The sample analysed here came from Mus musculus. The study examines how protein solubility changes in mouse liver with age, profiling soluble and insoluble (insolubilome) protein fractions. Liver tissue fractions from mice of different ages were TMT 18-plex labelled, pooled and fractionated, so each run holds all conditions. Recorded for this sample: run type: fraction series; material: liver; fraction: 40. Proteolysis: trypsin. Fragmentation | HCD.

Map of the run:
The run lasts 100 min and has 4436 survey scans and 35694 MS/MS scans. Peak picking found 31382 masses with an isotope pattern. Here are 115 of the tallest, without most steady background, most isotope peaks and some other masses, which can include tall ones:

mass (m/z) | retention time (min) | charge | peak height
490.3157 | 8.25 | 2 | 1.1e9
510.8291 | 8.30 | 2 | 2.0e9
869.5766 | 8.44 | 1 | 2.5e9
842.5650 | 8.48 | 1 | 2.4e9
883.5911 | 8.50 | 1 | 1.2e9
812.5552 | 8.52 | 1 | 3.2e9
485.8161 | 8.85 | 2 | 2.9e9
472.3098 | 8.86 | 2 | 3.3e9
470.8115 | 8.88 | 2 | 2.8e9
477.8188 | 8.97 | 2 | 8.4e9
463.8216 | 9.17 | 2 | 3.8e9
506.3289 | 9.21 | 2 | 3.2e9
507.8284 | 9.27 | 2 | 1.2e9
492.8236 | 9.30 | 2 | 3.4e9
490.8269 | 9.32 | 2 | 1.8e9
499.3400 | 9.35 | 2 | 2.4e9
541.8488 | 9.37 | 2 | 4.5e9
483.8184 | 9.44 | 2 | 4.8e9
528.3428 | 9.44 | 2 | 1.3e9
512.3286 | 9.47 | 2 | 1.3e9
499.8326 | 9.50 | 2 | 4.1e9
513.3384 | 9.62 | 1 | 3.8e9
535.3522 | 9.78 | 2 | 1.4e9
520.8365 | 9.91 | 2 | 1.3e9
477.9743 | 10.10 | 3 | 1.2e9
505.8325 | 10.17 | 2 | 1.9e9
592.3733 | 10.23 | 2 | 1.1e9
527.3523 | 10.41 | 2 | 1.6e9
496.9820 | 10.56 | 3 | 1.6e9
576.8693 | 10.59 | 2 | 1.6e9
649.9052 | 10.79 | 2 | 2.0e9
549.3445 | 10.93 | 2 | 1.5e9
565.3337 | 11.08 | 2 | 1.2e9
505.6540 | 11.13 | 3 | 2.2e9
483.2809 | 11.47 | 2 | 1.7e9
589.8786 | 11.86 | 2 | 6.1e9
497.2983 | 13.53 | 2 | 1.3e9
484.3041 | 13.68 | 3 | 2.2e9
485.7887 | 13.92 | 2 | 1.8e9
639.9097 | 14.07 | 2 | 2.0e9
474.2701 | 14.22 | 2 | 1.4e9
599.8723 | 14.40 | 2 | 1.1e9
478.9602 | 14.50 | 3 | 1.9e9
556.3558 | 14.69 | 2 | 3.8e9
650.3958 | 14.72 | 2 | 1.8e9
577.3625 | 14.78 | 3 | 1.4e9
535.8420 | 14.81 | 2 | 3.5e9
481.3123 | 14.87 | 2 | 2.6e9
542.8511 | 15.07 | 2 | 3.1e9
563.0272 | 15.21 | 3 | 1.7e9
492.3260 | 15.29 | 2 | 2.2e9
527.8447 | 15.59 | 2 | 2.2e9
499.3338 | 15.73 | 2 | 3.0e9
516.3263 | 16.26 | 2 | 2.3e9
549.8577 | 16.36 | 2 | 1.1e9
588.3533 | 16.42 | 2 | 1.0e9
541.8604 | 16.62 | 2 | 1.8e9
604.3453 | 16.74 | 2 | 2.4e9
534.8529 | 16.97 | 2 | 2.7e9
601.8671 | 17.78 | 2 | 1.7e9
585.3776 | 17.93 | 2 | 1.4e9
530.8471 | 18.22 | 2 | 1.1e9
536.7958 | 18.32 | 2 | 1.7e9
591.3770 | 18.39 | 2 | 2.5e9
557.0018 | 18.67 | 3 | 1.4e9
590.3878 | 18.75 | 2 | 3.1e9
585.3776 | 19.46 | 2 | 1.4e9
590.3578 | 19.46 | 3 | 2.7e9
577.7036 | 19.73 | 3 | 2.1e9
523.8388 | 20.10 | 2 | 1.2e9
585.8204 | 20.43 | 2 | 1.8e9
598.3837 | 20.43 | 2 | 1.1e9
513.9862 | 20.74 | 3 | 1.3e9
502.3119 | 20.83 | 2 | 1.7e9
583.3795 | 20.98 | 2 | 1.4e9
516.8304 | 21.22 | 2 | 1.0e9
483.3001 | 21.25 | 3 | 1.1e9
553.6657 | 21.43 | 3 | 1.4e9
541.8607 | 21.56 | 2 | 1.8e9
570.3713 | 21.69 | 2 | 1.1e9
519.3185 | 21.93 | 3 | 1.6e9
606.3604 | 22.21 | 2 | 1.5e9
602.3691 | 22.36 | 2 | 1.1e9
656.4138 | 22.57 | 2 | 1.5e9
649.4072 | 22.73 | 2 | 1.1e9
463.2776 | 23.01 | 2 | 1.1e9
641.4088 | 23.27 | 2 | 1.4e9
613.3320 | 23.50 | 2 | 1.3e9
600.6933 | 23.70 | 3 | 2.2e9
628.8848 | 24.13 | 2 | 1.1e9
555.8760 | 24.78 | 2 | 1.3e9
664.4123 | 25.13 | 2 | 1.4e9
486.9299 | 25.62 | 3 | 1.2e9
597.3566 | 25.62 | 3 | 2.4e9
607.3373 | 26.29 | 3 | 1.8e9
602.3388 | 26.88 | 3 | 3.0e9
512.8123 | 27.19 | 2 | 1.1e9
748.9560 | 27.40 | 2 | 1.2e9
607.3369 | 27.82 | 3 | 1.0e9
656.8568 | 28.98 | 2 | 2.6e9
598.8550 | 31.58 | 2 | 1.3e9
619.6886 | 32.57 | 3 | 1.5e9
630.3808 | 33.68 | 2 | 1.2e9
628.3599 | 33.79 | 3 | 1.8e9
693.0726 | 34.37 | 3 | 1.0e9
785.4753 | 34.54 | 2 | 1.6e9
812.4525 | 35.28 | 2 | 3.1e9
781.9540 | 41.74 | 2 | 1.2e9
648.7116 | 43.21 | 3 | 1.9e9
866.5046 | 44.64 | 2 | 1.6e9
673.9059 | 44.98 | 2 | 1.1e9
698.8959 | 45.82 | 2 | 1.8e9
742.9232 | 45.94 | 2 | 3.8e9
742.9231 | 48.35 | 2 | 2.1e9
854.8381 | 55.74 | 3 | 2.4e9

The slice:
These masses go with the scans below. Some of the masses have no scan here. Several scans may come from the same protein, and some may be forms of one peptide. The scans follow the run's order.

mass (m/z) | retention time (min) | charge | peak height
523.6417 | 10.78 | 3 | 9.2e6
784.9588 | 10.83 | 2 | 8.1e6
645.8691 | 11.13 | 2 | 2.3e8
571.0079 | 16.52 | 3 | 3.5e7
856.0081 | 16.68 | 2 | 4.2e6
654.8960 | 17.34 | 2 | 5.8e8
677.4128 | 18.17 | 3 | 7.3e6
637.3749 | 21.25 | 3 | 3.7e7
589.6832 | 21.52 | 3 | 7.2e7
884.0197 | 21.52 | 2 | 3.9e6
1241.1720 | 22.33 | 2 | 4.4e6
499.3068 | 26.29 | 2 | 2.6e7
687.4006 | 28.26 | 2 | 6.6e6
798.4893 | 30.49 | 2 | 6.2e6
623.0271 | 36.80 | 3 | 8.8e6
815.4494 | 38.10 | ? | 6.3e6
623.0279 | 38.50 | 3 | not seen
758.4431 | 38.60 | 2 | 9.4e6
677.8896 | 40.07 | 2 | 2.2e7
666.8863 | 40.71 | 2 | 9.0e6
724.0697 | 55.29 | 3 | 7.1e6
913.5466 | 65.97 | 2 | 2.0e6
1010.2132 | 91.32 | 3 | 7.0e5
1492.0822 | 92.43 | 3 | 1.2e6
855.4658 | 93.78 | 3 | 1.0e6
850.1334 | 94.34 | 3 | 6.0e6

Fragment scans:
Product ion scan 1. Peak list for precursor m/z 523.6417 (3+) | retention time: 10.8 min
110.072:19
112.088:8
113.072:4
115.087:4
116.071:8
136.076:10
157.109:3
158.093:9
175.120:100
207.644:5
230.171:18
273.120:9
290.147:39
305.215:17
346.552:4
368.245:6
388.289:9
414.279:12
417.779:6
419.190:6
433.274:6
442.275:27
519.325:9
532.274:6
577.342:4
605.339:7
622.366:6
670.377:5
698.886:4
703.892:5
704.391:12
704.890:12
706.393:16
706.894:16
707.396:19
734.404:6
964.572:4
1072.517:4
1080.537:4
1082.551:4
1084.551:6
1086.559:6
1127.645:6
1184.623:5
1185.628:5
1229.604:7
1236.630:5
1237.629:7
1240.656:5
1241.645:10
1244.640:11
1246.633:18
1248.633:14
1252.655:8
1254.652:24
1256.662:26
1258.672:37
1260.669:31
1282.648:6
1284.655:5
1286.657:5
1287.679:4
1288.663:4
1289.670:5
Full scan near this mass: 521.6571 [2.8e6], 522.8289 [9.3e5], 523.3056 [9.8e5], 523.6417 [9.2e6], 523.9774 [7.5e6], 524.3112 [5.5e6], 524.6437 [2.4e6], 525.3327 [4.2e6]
Best candidate: (tmtpro)-HYK(tmtpro)IEDR
Confidence in the match: 99%
Next best: none found
Fragment assignments: 110.072 immonium H, 112.088 immonium R-NH3, 136.076 immonium Y, 157.109 y1-H2O, 158.093 y1-NH3, 175.120 y1, 273.120 y2-NH3, 290.147 y2, 305.215 cleaved tag, 414.279 a1, 419.190 y3, 442.275 b1, 519.325 b3 2+, 532.274 y4, 577.342 a2, 605.339 b2, 964.572 y5, 1127.645 y6

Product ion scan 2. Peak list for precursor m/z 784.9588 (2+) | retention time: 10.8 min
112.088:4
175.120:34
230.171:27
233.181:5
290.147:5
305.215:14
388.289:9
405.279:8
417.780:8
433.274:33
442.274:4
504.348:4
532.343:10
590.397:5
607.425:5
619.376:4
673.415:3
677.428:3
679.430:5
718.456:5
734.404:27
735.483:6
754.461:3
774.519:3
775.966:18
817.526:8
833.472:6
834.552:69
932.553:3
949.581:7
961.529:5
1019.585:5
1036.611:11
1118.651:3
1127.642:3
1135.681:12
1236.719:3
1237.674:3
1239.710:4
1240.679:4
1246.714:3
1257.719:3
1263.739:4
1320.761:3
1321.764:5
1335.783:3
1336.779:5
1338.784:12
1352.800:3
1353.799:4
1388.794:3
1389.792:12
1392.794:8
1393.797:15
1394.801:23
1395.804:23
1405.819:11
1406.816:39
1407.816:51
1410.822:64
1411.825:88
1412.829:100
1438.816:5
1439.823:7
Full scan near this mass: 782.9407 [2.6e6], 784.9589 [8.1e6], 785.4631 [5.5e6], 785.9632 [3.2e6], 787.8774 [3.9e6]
The same neutral mass as scan 1, in a different charge state and at about the same time. Recurring here: that scan's b1, y1, y2 and y6.
Best candidate: (tmtpro)-HYK(tmtpro)IEDR
Confidence in the match: 85%
Next best: none found
Fragment assignments: 112.088 immonium R-NH3, 175.120 y1, 290.147 y2, 305.215 cleaved tag, 442.274 b1, 1127.642 y6, 1394.801 b6, 1395.804 b6 isotope

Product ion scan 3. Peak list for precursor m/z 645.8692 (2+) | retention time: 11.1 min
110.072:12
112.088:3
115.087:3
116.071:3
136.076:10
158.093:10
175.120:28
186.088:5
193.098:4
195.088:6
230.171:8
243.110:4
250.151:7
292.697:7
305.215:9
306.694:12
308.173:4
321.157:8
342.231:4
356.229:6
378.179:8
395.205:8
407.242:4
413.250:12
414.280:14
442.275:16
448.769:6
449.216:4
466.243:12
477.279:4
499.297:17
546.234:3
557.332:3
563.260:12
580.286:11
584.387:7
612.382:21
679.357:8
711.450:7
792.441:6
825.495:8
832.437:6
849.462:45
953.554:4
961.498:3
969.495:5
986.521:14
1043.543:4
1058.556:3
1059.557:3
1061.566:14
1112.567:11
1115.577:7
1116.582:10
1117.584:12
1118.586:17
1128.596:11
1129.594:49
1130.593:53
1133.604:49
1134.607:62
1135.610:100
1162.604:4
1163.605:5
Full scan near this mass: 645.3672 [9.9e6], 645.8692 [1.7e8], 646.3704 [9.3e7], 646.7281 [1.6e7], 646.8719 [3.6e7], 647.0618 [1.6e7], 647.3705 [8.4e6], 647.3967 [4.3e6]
Best candidate: (tmtpro)-HGLVNAGYR
Confidence in the match: 99%
Next best: none found
Fragment assignments: 110.072 immonium H, 112.088 immonium R-NH3, 136.076 immonium Y, 158.093 y1-NH3, 175.120 y1, 243.110 int(NAG), 305.215 cleaved tag, 321.157 y2-NH3, 356.229 b4 2+, 378.179 y3-NH3, 395.205 y3, 413.250 b5 2+, 414.280 a1, 442.275 b1, 448.769 b6 2+, 449.216 y4-NH3, 466.243 y4, 477.279 b7 2+, 499.297 b2, 563.260 y5-NH3, 580.286 y5, 584.387 a3, 612.382 b3, 679.357 y6, 711.450 b4, 792.441 y7, 825.495 b5, 832.437 y8-NH3, 849.462 y8, 953.554 b7

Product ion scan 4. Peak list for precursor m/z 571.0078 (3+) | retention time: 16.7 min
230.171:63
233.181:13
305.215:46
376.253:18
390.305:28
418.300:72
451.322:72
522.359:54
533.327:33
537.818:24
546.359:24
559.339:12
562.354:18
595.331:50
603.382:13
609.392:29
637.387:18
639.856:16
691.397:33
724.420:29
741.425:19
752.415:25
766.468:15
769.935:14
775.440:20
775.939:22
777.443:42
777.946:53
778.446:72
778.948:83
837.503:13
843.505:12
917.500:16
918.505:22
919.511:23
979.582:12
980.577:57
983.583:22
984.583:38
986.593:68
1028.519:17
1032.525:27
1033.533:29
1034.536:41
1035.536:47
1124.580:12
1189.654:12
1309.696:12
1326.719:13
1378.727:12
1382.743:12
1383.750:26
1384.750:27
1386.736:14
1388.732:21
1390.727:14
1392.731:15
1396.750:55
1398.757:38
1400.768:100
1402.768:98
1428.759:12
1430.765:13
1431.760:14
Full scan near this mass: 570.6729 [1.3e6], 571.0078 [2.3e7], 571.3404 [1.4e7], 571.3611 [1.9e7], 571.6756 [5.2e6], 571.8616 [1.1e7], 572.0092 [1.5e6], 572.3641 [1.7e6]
Best candidate: (tmtpro)-LQGTRVDDAK(tmtpro)
Confidence in the match: 99%
Next best: none found
Fragment assignments: 305.215 cleaved tag, 390.305 a1, 418.300 b1, 451.322 y1, 522.359 y2, 537.818 b7 2+, 546.359 b2, 595.331 b8 2+, 603.382 b3, 637.387 y3, 752.415 y4, 843.505 b5-NH3, 1189.654 b8

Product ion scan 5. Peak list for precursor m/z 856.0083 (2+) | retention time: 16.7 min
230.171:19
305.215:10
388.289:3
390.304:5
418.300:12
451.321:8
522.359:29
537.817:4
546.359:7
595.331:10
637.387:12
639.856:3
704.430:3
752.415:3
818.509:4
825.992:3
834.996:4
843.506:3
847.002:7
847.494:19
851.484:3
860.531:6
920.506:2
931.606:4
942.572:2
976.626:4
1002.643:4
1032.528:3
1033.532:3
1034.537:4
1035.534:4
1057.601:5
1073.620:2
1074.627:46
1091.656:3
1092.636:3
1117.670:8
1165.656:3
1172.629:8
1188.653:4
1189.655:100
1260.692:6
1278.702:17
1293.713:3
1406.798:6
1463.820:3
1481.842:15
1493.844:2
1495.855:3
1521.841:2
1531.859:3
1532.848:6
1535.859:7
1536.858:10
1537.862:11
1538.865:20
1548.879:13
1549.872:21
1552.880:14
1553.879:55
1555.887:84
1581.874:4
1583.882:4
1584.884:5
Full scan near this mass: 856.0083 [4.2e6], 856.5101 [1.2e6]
The same neutral mass as scan 4, at another charge and at about the same time. Shared peaks include scan 4's b2, b7 2+, b8, b8 2+, y1, y2, y3 and y4.
Best candidate: (tmtpro)-LQGTRVDDAK(tmtpro)
Confidence in the match: 99%
Next best: none found
Fragment assignments: 305.215 cleaved tag, 390.304 a1, 418.300 b1, 451.321 y1, 522.359 y2, 537.817 b7 2+, 546.359 b2, 595.331 b8 2+, 637.387 y3, 704.430 b4, 752.415 y4, 843.506 b5-NH3, 847.002 p-H2O 2+, 847.494 p-NH3 2+, 851.484 y5, 860.531 b5, 942.572 b6-NH3, 1057.601 b7-NH3, 1074.627 b7, 1165.656 y8, 1172.629 b8-NH3, 1189.655 b8, 1260.692 b9, 1293.713 y9

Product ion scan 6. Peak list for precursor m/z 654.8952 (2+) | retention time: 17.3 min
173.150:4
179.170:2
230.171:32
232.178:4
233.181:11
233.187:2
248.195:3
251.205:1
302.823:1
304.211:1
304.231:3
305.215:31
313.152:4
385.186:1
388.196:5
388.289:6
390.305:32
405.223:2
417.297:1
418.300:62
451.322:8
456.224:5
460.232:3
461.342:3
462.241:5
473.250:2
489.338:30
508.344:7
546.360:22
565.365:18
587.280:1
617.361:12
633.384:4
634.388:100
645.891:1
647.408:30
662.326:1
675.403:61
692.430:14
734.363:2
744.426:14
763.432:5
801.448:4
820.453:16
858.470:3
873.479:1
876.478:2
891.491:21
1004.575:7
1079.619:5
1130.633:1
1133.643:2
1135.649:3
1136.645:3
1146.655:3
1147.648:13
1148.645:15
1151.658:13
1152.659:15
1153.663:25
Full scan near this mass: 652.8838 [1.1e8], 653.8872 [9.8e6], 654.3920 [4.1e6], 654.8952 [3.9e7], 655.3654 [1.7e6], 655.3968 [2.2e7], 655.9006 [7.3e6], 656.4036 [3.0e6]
Best candidate: (tmtpro)-INPDGGK(tmtpro)
Confidence in the match: 45%
Next best: (tmtpro)-LNPDGGK(tmtpro), probability 45%
I/L variants: identical fragment masses.
Fragment assignments for the leading candidate: 305.215 cleaved tag, 390.305 a1, 418.300 b1, 451.322 y1, 508.344 y2, 565.365 y3, 645.891 p-H2O 2+, 744.426 b4, 801.448 b5, 858.470 b6, 873.479 y6-H2O, 891.491 y6

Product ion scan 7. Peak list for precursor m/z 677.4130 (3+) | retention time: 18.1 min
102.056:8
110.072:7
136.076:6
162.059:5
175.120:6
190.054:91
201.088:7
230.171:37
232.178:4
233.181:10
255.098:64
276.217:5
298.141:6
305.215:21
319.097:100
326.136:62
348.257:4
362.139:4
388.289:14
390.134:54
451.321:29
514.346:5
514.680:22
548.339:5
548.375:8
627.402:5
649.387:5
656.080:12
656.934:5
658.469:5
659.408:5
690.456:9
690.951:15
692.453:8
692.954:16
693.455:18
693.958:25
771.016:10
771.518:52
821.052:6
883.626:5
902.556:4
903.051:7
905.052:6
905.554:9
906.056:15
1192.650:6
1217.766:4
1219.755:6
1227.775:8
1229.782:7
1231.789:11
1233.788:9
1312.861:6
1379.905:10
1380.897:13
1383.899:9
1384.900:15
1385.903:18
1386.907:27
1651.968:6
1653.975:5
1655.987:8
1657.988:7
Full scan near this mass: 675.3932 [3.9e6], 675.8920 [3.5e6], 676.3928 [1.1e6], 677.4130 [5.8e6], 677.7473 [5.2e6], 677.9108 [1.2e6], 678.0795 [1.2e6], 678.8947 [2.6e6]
Best candidate: (ac)-M(ox)EAVPEK(tmtpro)K(tmtpro)K(tmtpro)
Confidence in the match: 99%
Next best: none found
Fragment assignments: 102.056 immonium E, 162.059 a1, 190.054 b1, 255.098 b2-CH4SO, 305.215 cleaved tag, 319.097 b2, 326.136 b3-CH4SO, 362.139 a3, 390.134 b3, 451.321 y1, 656.080 p-CH4SO 3+, 658.469 y3 2+, 659.408 int(PEK(tmtpro)), 771.518 y5 2+, 821.052 y6 2+, 883.626 y2

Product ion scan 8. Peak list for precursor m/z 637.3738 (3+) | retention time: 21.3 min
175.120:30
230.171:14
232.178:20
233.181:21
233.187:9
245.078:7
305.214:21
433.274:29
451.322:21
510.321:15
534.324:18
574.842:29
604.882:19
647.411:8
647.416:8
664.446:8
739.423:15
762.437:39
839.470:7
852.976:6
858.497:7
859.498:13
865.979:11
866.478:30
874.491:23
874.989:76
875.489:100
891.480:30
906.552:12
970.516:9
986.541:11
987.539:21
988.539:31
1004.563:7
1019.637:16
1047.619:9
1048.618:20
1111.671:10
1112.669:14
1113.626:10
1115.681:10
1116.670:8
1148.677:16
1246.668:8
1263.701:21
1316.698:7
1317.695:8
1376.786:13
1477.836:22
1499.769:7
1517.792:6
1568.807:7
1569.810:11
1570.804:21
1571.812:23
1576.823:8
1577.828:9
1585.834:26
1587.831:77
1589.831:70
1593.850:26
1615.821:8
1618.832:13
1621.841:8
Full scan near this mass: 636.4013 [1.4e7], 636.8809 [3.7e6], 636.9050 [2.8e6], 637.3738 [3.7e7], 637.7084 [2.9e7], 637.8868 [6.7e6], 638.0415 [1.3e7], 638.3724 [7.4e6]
Best candidate: (tmtpro)-QTLDELNQGK(tmtpro)R
Confidence in the match: 99%
Next best: none found
Fragment assignments: 175.120 y1, 305.214 cleaved tag, 433.274 b1, 510.321 y6 2+, 534.324 b2, 574.842 y7 2+, 647.411 b3, 647.416 y3-NH3, 664.446 y3, 739.423 y10 2+, 762.437 b4, 859.498 b10-H2O 2+, 891.480 b5, 906.552 y5, 987.539 b6-NH3, 1004.563 b6, 1019.637 y6, 1148.677 y7, 1246.668 b8, 1263.701 y8, 1376.786 y9, 1477.836 y10

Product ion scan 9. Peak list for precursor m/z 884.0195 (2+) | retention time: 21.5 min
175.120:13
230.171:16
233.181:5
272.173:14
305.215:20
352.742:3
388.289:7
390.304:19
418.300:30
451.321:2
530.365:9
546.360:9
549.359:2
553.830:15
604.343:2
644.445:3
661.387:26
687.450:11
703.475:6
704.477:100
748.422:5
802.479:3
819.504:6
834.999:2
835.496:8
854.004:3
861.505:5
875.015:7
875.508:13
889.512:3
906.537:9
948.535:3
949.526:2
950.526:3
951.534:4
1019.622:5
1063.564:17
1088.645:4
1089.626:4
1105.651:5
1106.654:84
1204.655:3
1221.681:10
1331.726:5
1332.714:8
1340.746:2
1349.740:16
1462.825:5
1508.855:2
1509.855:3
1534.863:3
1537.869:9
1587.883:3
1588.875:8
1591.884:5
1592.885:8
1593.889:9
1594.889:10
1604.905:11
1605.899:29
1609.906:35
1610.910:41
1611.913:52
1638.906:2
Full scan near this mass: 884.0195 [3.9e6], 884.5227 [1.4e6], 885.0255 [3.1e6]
Best candidate: (tmtpro)-IQDSLSDK(tmtpro)PR
Confidence in the match: 99%
Next best: none found
Fragment assignments: 175.120 y1, 272.173 y2, 305.215 cleaved tag, 390.304 a1, 418.300 b1, 530.365 int(K(tmtpro)P), 546.360 b2, 553.830 y7 2+, 661.387 b3, 687.450 y3-NH3, 704.477 y3, 748.422 b4, 802.479 y4-NH3, 819.504 y4, 861.505 b5, 875.015 p-H2O 2+, 875.508 p-NH3 2+, 889.512 y5-NH3, 906.537 y5, 948.535 b6, 1019.622 y6, 1063.564 b7, 1088.645 y7-H2O, 1089.626 y7-NH3, 1106.654 y7, 1204.655 y8-NH3, 1221.681 y8, 1331.726 y9-H2O, 1332.714 y9-NH3, 1349.740 y9

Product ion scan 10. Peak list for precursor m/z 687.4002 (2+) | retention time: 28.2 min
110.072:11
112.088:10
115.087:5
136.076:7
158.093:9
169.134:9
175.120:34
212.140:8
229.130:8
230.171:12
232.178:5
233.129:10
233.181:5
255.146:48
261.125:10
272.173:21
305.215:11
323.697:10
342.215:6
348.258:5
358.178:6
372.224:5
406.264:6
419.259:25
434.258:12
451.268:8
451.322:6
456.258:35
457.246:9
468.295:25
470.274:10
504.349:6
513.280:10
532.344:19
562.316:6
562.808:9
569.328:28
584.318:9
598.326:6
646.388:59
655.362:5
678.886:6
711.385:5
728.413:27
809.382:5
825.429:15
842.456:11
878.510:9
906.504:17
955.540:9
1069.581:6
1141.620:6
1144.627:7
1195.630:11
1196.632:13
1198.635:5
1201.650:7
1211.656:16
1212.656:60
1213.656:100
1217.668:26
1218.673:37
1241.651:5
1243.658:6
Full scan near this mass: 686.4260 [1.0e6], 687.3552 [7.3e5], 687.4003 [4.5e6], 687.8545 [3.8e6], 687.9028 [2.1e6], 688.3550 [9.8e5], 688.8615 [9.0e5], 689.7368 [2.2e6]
Best candidate: (tmtpro)-NINPYPVPR
Confidence in the match: 99%
Next best: none found
Fragment assignments: 112.088 immonium R-NH3, 136.076 immonium Y, 158.093 y1-NH3, 175.120 y1, 255.146 y2-NH3, 272.173 y2, 305.215 cleaved tag, 358.178 int(PYP), 419.259 b1, 451.268 y4-NH3, 457.246 int(PYPV), 468.295 y4, 504.349 a2, 532.344 b2, 646.388 b3, 678.886 p-NH3 2+, 711.385 y6-NH3, 728.413 y6, 825.429 y7-NH3, 842.456 y7, 878.510 a5, 906.504 b5, 955.540 y8

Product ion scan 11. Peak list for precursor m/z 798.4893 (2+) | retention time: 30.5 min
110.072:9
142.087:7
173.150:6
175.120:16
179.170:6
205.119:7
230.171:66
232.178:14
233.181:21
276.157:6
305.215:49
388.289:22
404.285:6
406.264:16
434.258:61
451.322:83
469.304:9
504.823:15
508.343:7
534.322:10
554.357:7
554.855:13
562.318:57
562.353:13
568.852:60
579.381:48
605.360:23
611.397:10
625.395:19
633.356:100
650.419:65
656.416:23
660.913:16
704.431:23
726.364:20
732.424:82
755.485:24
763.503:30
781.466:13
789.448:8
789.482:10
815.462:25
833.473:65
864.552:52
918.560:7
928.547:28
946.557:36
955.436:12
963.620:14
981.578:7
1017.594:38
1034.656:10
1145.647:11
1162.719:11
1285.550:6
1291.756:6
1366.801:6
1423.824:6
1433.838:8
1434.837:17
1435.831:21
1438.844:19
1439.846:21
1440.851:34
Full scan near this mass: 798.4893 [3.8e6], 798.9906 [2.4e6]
Best candidate: (tmtpro)-EQAVTLAQK(tmtpro)
Confidence in the match: 99%
Next best: none found
Fragment assignments: 305.215 cleaved tag, 406.264 a1, 434.258 b1, 451.322 y1, 534.322 a2, 562.318 b2, 562.353 y2-NH3, 579.381 y2, 605.360 a3, 633.356 b3, 650.419 y3, 704.431 a4, 732.424 b4, 763.503 y4, 789.482 p-H2O 2+, 815.462 b5-H2O, 833.473 b5, 864.552 y5, 918.560 a6, 928.547 b6-H2O, 946.557 b6, 963.620 y6, 1017.594 b7, 1034.656 y7, 1145.647 b8, 1162.719 y8

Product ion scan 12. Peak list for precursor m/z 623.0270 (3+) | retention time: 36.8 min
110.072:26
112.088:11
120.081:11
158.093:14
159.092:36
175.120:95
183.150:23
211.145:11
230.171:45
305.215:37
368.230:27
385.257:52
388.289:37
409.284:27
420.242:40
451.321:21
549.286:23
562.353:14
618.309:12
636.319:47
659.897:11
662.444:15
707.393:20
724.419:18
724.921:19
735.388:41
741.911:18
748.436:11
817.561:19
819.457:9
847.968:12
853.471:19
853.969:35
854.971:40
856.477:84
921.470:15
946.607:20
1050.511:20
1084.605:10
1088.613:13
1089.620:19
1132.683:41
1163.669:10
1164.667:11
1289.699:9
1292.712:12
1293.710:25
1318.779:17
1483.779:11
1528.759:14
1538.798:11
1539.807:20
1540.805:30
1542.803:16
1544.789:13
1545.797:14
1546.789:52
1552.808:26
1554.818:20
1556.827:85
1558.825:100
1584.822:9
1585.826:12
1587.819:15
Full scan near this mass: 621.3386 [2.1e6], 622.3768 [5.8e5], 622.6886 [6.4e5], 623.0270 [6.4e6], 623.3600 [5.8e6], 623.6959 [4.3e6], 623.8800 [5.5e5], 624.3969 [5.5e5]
Best candidate: (tmtpro)-DESVWEK(tmtpro)PLR
Confidence in the match: 99%
Next best: none found
Fragment assignments: 112.088 immonium R-NH3, 158.093 y1-NH3, 159.092 immonium W, 175.120 y1, 305.215 cleaved tag, 368.230 y3-NH3, 385.257 y3, 409.284 y4 2+, 420.242 b1, 549.286 b2, 618.309 b3-H2O, 636.319 b3, 659.897 y8 2+, 707.393 a4, 724.419 y9 2+, 724.921 y9 2+ isotope, 735.388 b4, 741.911 b7 2+, 748.436 int(WEK(tmtpro)), 817.561 y4, 921.470 b5, 946.607 y5, 1050.511 b6, 1132.683 y6, 1318.779 y8

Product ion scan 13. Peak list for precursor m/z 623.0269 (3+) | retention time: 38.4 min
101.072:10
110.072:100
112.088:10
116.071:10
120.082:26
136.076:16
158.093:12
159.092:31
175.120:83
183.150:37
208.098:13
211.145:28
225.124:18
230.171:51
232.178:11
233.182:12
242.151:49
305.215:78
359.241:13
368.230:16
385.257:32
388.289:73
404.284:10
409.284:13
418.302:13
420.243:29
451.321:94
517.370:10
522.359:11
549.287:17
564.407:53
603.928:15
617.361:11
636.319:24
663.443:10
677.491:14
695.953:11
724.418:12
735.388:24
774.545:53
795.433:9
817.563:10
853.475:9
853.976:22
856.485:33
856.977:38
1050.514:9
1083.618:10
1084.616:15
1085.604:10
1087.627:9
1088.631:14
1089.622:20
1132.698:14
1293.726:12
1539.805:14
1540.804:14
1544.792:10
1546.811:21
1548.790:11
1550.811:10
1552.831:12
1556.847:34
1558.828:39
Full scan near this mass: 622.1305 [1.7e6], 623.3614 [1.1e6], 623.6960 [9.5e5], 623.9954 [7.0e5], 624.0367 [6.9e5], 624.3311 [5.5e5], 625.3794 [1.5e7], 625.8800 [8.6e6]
The same precursor as scan 12, but 2 min later. Recurring here: that scan's b3, b4, b6, y1, y3, y4, y4 2+ and y9 2+.
Best candidate: (tmtpro)-DESVWEK(tmtpro)PLR
Confidence in the match: 99%
Next best: none found
Fragment assignments: 112.088 immonium R-NH3, 158.093 y1-NH3, 159.092 immonium W, 175.120 y1, 305.215 cleaved tag, 368.230 y3-NH3, 385.257 y3, 409.284 y4 2+, 420.243 b1, 549.287 b2, 636.319 b3, 724.418 y9 2+, 735.388 b4, 817.563 y4, 1050.514 b6

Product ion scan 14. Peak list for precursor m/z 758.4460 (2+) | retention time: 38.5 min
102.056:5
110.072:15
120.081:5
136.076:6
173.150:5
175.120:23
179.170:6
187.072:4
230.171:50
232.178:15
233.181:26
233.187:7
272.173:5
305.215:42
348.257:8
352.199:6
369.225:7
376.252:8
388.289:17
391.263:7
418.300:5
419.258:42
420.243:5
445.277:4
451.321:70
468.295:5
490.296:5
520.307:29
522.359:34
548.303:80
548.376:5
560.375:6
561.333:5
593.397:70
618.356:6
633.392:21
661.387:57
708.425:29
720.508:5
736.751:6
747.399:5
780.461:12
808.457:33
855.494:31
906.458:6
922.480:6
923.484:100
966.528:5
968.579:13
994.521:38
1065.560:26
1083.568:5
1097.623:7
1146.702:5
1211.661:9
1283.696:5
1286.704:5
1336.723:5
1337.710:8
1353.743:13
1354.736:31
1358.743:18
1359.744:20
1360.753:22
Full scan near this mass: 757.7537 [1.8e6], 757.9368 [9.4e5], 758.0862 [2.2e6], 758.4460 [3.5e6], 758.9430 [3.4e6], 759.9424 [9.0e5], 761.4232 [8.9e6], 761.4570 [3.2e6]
Best candidate: (tmtpro)-NELFDAAK(tmtpro)
Confidence in the match: 90%
Next best: none found
Fragment assignments: 102.056 immonium E, 120.081 immonium F, 187.072 int(DA), 305.215 cleaved tag, 391.263 a1, 419.258 b1, 451.321 y1, 520.307 a2, 522.359 y2, 548.303 b2, 593.397 y3, 633.392 a3, 661.387 b3, 708.425 y4, 780.461 a4, 808.457 b4, 855.494 y5, 906.458 b5-NH3, 923.484 b5, 966.528 a6, 968.579 y6, 994.521 b6, 1065.560 b7, 1097.623 y7

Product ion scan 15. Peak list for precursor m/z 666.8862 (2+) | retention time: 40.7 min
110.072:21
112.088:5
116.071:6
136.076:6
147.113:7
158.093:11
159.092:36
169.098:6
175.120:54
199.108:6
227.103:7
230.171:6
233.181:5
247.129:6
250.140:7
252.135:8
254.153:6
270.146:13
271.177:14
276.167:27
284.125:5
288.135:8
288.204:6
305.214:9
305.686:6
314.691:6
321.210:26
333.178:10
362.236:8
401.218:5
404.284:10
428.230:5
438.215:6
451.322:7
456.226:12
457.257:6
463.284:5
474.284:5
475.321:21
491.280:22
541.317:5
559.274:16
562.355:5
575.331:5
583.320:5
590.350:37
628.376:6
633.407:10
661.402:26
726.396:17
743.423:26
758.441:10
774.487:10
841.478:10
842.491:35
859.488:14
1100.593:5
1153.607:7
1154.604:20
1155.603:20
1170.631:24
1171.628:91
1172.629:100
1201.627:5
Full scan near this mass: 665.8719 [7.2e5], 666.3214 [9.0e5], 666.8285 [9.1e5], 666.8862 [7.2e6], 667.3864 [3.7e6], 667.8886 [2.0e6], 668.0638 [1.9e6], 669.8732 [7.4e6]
Best candidate: (tmtpro)-GEVPATWLR
Confidence in the match: 99%
Next best: none found
Fragment assignments: 112.088 immonium R-NH3, 158.093 y1-NH3, 159.092 immonium W, 175.120 y1, 252.135 int(PAT-H2O), 270.146 int(PAT), 271.177 y2-NH3, 288.204 y2, 305.214 cleaved tag, 362.236 b1, 401.218 int(TWL), 456.226 int(PATW), 457.257 y3-NH3, 463.284 a2, 474.284 y3, 491.280 b2, 562.355 a3, 575.331 y4, 590.350 b3, 726.396 y6-NH3, 743.423 y6, 758.441 b5, 841.478 b6-H2O, 842.491 y7, 859.488 b6

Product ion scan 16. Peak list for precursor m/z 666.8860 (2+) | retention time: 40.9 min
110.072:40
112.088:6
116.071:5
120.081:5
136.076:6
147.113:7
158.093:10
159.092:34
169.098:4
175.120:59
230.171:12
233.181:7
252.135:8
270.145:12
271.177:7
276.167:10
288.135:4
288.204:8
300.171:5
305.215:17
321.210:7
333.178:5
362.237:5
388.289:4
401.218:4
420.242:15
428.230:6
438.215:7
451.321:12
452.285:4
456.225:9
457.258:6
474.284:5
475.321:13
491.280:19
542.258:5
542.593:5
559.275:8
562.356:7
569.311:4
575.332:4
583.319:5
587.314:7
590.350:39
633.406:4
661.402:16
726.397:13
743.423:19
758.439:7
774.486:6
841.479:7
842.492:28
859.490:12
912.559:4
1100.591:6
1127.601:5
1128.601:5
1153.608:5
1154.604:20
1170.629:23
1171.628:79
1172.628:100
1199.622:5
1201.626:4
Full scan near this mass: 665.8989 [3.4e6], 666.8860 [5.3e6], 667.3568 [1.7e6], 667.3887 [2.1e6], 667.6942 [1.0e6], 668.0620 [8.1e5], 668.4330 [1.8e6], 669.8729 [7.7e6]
The same precursor as scan 15 and at about the same time. Recurring here: scan 15's b5, b6, y1, y2, y3, y4, y6 and y7.
Best candidate: (tmtpro)-GEVPATWLR
Confidence in the match: 99%
Next best: none found
Fragment assignments: 112.088 immonium R-NH3, 158.093 y1-NH3, 159.092 immonium W, 175.120 y1, 252.135 int(PAT-H2O), 270.145 int(PAT), 271.177 y2-NH3, 288.204 y2, 305.215 cleaved tag, 362.237 b1, 401.218 int(TWL), 456.225 int(PATW), 457.258 y3-NH3, 474.284 y3, 491.280 b2, 562.356 a3, 569.311 int(PATWL), 575.332 y4, 590.350 b3, 726.397 y6-NH3, 743.423 y6, 758.439 b5, 841.479 b6-H2O, 842.492 y7, 859.490 b6

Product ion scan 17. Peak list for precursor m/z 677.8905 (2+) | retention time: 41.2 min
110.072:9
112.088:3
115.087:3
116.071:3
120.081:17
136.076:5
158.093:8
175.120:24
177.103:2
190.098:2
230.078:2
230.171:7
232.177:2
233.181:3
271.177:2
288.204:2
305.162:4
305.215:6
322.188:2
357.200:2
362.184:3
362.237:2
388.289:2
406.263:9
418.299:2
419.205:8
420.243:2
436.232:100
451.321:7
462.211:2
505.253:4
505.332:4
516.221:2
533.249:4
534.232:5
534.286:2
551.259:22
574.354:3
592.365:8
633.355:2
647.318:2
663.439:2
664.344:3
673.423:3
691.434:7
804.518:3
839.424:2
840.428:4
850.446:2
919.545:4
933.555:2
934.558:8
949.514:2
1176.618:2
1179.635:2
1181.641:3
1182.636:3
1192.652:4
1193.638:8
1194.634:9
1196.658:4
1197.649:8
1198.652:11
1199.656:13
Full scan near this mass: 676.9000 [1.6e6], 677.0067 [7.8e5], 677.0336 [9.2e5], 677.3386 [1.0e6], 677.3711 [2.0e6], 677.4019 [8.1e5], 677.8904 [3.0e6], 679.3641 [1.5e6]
Best candidate: (tmtpro)-TVSLSQM(ox)LR
Confidence in the match: 65%
Next best: none found
Fragment assignments: 112.088 immonium R-NH3, 158.093 y1-NH3, 175.120 y1, 271.177 y2-NH3, 288.204 y2, 305.215 cleaved tag, 406.263 b1, 505.332 b2, 574.354 b3-H2O, 592.365 b3, 850.446 y7, 949.514 y8

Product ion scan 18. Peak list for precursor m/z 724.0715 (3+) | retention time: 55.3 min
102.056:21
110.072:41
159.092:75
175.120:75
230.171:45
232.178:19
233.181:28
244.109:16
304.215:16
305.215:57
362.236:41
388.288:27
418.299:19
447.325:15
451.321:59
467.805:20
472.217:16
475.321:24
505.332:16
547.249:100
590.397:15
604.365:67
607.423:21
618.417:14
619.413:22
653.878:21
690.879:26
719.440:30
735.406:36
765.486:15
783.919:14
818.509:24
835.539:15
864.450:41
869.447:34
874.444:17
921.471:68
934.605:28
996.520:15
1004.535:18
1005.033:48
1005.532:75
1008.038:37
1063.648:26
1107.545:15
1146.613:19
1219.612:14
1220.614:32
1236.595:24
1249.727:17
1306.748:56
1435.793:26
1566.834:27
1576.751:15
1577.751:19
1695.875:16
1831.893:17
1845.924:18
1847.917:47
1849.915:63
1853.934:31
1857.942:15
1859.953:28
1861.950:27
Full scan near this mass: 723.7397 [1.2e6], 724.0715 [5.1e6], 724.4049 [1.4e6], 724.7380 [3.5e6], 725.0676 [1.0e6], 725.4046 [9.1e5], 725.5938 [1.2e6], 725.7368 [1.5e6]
Best candidate: (tmtpro)-GLEMEGWEVVERK(tmtpro)
Confidence in the match: 99%
Next best: none found
Fragment assignments: 102.056 immonium E, 159.092 immonium W, 244.109 int(GW), 304.215 y2 2+, 305.215 cleaved tag, 362.236 b1, 447.325 a2, 451.321 y1, 467.805 y5 2+, 472.217 int(GWEV), 475.321 b2, 590.397 y2-NH3, 604.365 b3, 607.423 y2, 653.878 y8 2+, 719.440 y3-NH3, 735.406 b4, 783.919 y10 2+, 818.509 y4-NH3, 835.539 y4, 864.450 b5, 921.471 b6, 934.605 y5, 1063.648 y6, 1107.545 b7, 1236.595 b8, 1249.727 y7, 1306.748 y8, 1435.793 y9, 1566.834 y10, 1695.875 y11

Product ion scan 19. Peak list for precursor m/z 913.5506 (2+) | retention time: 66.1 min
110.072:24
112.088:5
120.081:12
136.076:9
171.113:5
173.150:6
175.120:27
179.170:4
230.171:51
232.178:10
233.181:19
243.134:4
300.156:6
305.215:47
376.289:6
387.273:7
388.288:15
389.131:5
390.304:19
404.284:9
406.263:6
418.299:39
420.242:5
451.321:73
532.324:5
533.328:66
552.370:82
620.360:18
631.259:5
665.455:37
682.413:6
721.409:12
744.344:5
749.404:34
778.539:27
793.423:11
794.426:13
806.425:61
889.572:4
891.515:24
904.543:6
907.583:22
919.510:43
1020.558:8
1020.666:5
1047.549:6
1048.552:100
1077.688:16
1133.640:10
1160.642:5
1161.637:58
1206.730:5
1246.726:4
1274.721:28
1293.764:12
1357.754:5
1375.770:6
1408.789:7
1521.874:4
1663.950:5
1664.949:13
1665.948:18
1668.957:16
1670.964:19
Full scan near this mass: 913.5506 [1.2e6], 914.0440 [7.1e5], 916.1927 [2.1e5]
Best candidate: (tmtpro)-LDSEGIELITK(tmtpro)
Confidence in the match: 99%
Next best: none found
Fragment assignments: 171.113 int(GI), 243.134 int(IE), 300.156 int(EGI), 305.215 cleaved tag, 389.131 int(DSEG), 390.304 a1, 418.299 b1, 451.321 y1, 533.328 b2, 552.370 y2, 620.360 b3, 665.455 y3, 721.409 a4, 749.404 b4, 778.539 y4, 806.425 b5, 889.572 y5-H2O, 891.515 a6, 904.543 p-H2O 2+, 907.583 y5, 919.510 b6, 1020.558 a7, 1020.666 y6, 1048.552 b7, 1077.688 y7, 1133.640 a8, 1161.637 b8, 1206.730 y8, 1246.726 a9, 1274.721 b9, 1293.764 y9, 1357.754 b10-H2O, 1375.770 b10, 1408.789 y10

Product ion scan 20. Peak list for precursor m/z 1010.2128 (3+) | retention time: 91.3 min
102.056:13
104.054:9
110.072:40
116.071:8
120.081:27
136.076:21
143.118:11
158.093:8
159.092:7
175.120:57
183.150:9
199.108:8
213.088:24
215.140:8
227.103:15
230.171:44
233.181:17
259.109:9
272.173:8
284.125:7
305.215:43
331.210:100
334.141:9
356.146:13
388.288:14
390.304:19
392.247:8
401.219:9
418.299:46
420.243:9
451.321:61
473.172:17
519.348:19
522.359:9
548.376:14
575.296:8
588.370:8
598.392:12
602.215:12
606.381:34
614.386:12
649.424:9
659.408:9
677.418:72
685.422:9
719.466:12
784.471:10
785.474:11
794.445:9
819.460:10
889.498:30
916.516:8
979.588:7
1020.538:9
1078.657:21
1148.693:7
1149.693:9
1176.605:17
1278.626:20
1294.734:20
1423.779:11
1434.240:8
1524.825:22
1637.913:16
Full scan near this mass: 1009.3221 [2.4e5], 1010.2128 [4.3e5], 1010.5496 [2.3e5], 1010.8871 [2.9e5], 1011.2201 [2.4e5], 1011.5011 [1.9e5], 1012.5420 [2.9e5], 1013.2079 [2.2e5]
Best candidate: (tmtpro)-ITSAPDMEEILTESESK(tmtpro)LDGVR
Confidence in the match: 99%
Next best: none found
Fragment assignments: 102.056 immonium E, 104.054 immonium M, 158.093 y1-NH3, 175.120 y1, 213.088 int(PD), 215.140 int(LT), 284.125 int(APD), 305.215 cleaved tag, 331.210 y3, 390.304 a1, 418.299 b1, 473.172 int(PDME), 519.348 b2, 588.370 b3-H2O, 602.215 int(PDMEE), 606.381 b3, 649.424 a4, 659.408 b4-H2O, 677.418 b4, 819.460 y12 2+, 889.498 b6, 1020.538 b7, 1078.657 y7, 1176.605 y18 2+, 1278.626 b9, 1294.734 y9, 1423.779 y10, 1524.825 y11, 1637.913 y12

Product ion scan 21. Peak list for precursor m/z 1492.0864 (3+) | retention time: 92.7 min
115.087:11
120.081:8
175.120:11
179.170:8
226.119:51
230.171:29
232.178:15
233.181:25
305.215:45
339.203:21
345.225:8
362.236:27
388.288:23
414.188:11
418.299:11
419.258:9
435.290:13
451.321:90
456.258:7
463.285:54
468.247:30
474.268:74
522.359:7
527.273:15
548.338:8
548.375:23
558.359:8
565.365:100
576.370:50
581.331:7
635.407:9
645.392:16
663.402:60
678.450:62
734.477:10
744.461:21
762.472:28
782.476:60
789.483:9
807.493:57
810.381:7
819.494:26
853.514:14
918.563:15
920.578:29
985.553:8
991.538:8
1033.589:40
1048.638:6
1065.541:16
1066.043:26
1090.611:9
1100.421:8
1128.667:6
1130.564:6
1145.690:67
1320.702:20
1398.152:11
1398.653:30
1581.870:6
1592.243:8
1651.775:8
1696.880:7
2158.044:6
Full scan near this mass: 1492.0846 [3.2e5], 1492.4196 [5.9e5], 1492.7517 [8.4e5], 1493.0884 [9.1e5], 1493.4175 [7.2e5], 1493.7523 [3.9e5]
Best candidate: (tmtpro)-GTISVGVDATDLFDRYDEEYEDVSGSGFPQIEINK(tmtpro)
Confidence in the match: 99%
Next best: none found
Fragment assignments: 120.081 immonium F, 226.119 int(PQ), 305.215 cleaved tag, 339.203 int(PQI), 362.236 b1, 435.290 a2, 451.321 y1, 463.285 b2, 468.247 int(PQIE), 548.338 y2-NH3, 548.375 a3, 558.359 b3-H2O, 565.365 y2, 576.370 b3, 581.331 int(PQIEI), 635.407 a4, 645.392 b4-H2O, 663.402 b4, 678.450 y3, 734.477 a5, 744.461 b5-H2O, 762.472 b5, 789.483 y4-H2O, 807.493 y4, 819.494 b6, 918.563 b7, 920.578 y5, 1033.589 b8, 1048.638 y6, 1065.541 b17 2+, 1066.043 b17 2+ isotope, 1128.667 y7-NH3, 1145.690 y7, 1320.702 b11, 1398.152 b22 2+, 1398.653 b22 2+ isotope

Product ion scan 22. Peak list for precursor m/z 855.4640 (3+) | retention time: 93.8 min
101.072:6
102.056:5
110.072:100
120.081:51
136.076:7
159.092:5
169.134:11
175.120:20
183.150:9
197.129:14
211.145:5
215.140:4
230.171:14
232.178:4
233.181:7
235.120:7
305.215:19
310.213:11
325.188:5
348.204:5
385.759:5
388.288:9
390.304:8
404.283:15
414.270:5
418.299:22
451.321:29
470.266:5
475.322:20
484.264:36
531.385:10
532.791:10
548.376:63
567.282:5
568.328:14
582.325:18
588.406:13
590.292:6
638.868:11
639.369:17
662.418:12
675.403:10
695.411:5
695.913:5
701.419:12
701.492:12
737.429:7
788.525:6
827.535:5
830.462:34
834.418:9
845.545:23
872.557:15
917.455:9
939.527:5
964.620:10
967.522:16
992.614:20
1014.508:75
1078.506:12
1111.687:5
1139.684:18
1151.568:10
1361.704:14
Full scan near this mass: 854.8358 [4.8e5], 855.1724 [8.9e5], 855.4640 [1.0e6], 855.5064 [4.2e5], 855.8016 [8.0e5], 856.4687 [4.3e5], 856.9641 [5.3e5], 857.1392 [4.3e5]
Best candidate: (tmtpro)-LLGLSGFFPLHPM(ox)MITNAER
Confidence in the match: 90%
Next best: (tmtpro)-LLGLSGFFPLHPMM(ox)ITNAER, probability 5%
Same sequence; the site is what is uncertain.
Fragment assignments for the leading candidate: 102.056 immonium E, 110.072 immonium H, 120.081 immonium F, 175.120 y1, 305.215 cleaved tag, 348.204 int(PLH), 390.304 a1, 418.299 b1, 531.385 b2, 588.406 b3, 590.292 y5, 701.492 b4, 788.525 b5, 827.535 b6-H2O, 834.418 y7, 845.545 b6, 917.455 y8-CH4SO, 964.620 a7, 992.614 b7, 1014.508 y9-CH4SO, 1078.506 y9, 1111.687 a8, 1139.684 b8, 1151.568 y10-CH4SO, 1361.704 y12-CH4SO

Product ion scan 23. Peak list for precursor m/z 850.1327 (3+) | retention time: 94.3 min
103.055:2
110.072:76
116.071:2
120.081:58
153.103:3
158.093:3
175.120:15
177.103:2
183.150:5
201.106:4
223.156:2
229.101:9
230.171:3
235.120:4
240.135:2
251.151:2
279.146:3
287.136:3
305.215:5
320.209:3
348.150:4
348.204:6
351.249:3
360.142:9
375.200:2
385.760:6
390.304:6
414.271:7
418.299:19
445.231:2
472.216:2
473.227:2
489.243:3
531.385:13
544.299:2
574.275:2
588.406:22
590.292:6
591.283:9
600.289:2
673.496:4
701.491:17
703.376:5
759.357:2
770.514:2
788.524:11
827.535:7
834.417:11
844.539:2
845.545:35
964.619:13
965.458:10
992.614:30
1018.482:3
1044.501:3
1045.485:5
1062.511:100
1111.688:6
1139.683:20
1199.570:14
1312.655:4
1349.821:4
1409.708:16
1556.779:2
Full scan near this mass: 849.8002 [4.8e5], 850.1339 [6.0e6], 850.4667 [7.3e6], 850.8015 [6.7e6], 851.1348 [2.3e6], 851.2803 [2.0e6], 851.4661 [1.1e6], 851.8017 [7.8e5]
Compared with scan 22, the neutral mass is about 15.99 Da lighter. Recurring here: scan 22's b4, b5, b6, b7, b8, y1, y5 and y7. Shifted by that mass: scan 22's y9 to 1062.511.
Best candidate: (tmtpro)-LLGLSGFFPLHPMMITNAER
Confidence in the match: 99%
Next best: none found
Fragment assignments: 110.072 immonium H, 120.081 immonium F, 158.093 y1-NH3, 175.120 y1, 201.106 int(PM-CO), 223.156 int(LH-CO), 229.101 int(PM), 235.120 int(HP), 251.151 int(LH), 287.136 y2-NH3, 305.215 cleaved tag, 348.204 int(PLH), 360.142 int(PMM), 375.200 y3, 390.304 a1, 418.299 b1, 472.216 y4-NH3, 473.227 int(PMMI), 489.243 y4, 531.385 b2, 574.275 int(PMMIT), 588.406 b3, 590.292 y5, 591.283 y10-H2O 2+, 600.289 y10 2+, 673.496 a4, 701.491 b4, 703.376 y6, 770.514 b5-H2O, 788.524 b5, 827.535 b6-H2O, 834.417 y7, 845.545 b6, 964.619 a7, 965.458 y8, 992.614 b7, 1044.501 y9-H2O, 1045.485 y9-NH3, 1062.511 y9, 1111.688 a8, 1139.683 b8, 1199.570 y10, 1312.655 y11, 1349.821 b10, 1409.708 y12, 1556.779 y13

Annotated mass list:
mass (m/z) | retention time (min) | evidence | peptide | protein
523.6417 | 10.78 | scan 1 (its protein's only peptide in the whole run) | (tmtpro)-HYK(tmtpro)IEDR | RTRAF (rests on one peptide)
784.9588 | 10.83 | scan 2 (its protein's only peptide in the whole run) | (tmtpro)-HYK(tmtpro)IEDR | RTRAF (rests on one peptide)
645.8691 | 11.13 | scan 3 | (tmtpro)-HGLVNAGYR | Sardh
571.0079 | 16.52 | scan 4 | (tmtpro)-LQGTRVDDAK(tmtpro) | Sucla2
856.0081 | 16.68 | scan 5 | (tmtpro)-LQGTRVDDAK(tmtpro) | Sucla2
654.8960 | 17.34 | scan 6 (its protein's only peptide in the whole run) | (tmtpro)-INPDGGK(tmtpro) (I or L uncertain) | Foxo3 (or a close relative) (rests on one peptide)
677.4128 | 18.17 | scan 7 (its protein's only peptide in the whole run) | (ac)-M(ox)EAVPEK(tmtpro)K(tmtpro)K(tmtpro) | Rpl7 (rests on one peptide)
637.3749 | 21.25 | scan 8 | (tmtpro)-QTLDELNQGK(tmtpro)R | Eppk1
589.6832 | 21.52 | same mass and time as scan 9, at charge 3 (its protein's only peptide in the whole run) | (tmtpro)-IQDSLSDK(tmtpro)PR | Pon3 (rests on one peptide)
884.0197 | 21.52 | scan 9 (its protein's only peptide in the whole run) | (tmtpro)-IQDSLSDK(tmtpro)PR | Pon3 (rests on one peptide)
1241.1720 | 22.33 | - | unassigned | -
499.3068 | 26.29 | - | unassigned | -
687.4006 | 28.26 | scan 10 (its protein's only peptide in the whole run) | (tmtpro)-NINPYPVPR | Ecsit (rests on one peptide)
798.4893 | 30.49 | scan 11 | (tmtpro)-EQAVTLAQK(tmtpro) | Sucla2
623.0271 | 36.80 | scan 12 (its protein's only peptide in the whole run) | (tmtpro)-DESVWEK(tmtpro)PLR | Cyp2d9 (rests on one peptide)
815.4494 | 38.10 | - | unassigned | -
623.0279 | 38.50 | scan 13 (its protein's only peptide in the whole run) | (tmtpro)-DESVWEK(tmtpro)PLR | Cyp2d9 (rests on one peptide)
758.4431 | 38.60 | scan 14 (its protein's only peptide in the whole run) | (tmtpro)-NELFDAAK(tmtpro) | Dhx30 (rests on one peptide)
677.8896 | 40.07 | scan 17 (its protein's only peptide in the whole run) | (tmtpro)-TVSLSQM(ox)LR (uncertain) | Fam114a1, if the peptide is right (rests on one peptide)
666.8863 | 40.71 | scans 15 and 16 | (tmtpro)-GEVPATWLR | Eppk1
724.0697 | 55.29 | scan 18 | (tmtpro)-GLEMEGWEVVERK(tmtpro) | Dnajc11
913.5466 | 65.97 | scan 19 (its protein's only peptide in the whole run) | (tmtpro)-LDSEGIELITK(tmtpro) | Cdk17 (rests on one peptide)
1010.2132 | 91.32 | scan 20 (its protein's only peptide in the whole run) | (tmtpro)-ITSAPDMEEILTESESK(tmtpro)LDGVR | Tsnax (rests on one peptide)
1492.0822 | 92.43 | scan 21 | (tmtpro)-GTISVGVDATDLFDRYDEEYEDVSGSGFPQIEINK(tmtpro) | Dnajc11
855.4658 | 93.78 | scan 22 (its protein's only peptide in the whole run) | (tmtpro)-LLGLSGFFPLHPM(ox)MITNAER (site uncertain) | Mrps16 (rests on one peptide)
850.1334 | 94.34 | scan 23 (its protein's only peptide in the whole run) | (tmtpro)-LLGLSGFFPLHPMMITNAER | Mrps16 (rests on one peptide)

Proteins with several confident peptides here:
- Scans 4, 5 and 11: 2 peptides of Succinate--CoA ligase [ADP-forming] subunit beta, mitochondrial (Sucla2, Q9Z2I9). These scans cover residues 217-225 and 408-417 of its 463 residues.
- Scans 8, 15 and 16: 2 peptides of Epiplakin (Eppk1, Q8R0W0). These scans cover residues 1209-1217 and 1550-1560 of its 6548 residues.
- Scans 18 and 21: 2 peptides of DnaJ homolog subfamily C member 11 (Dnajc11, Q5U458). These scans cover residues 85-97 and 127-161 of its 559 residues.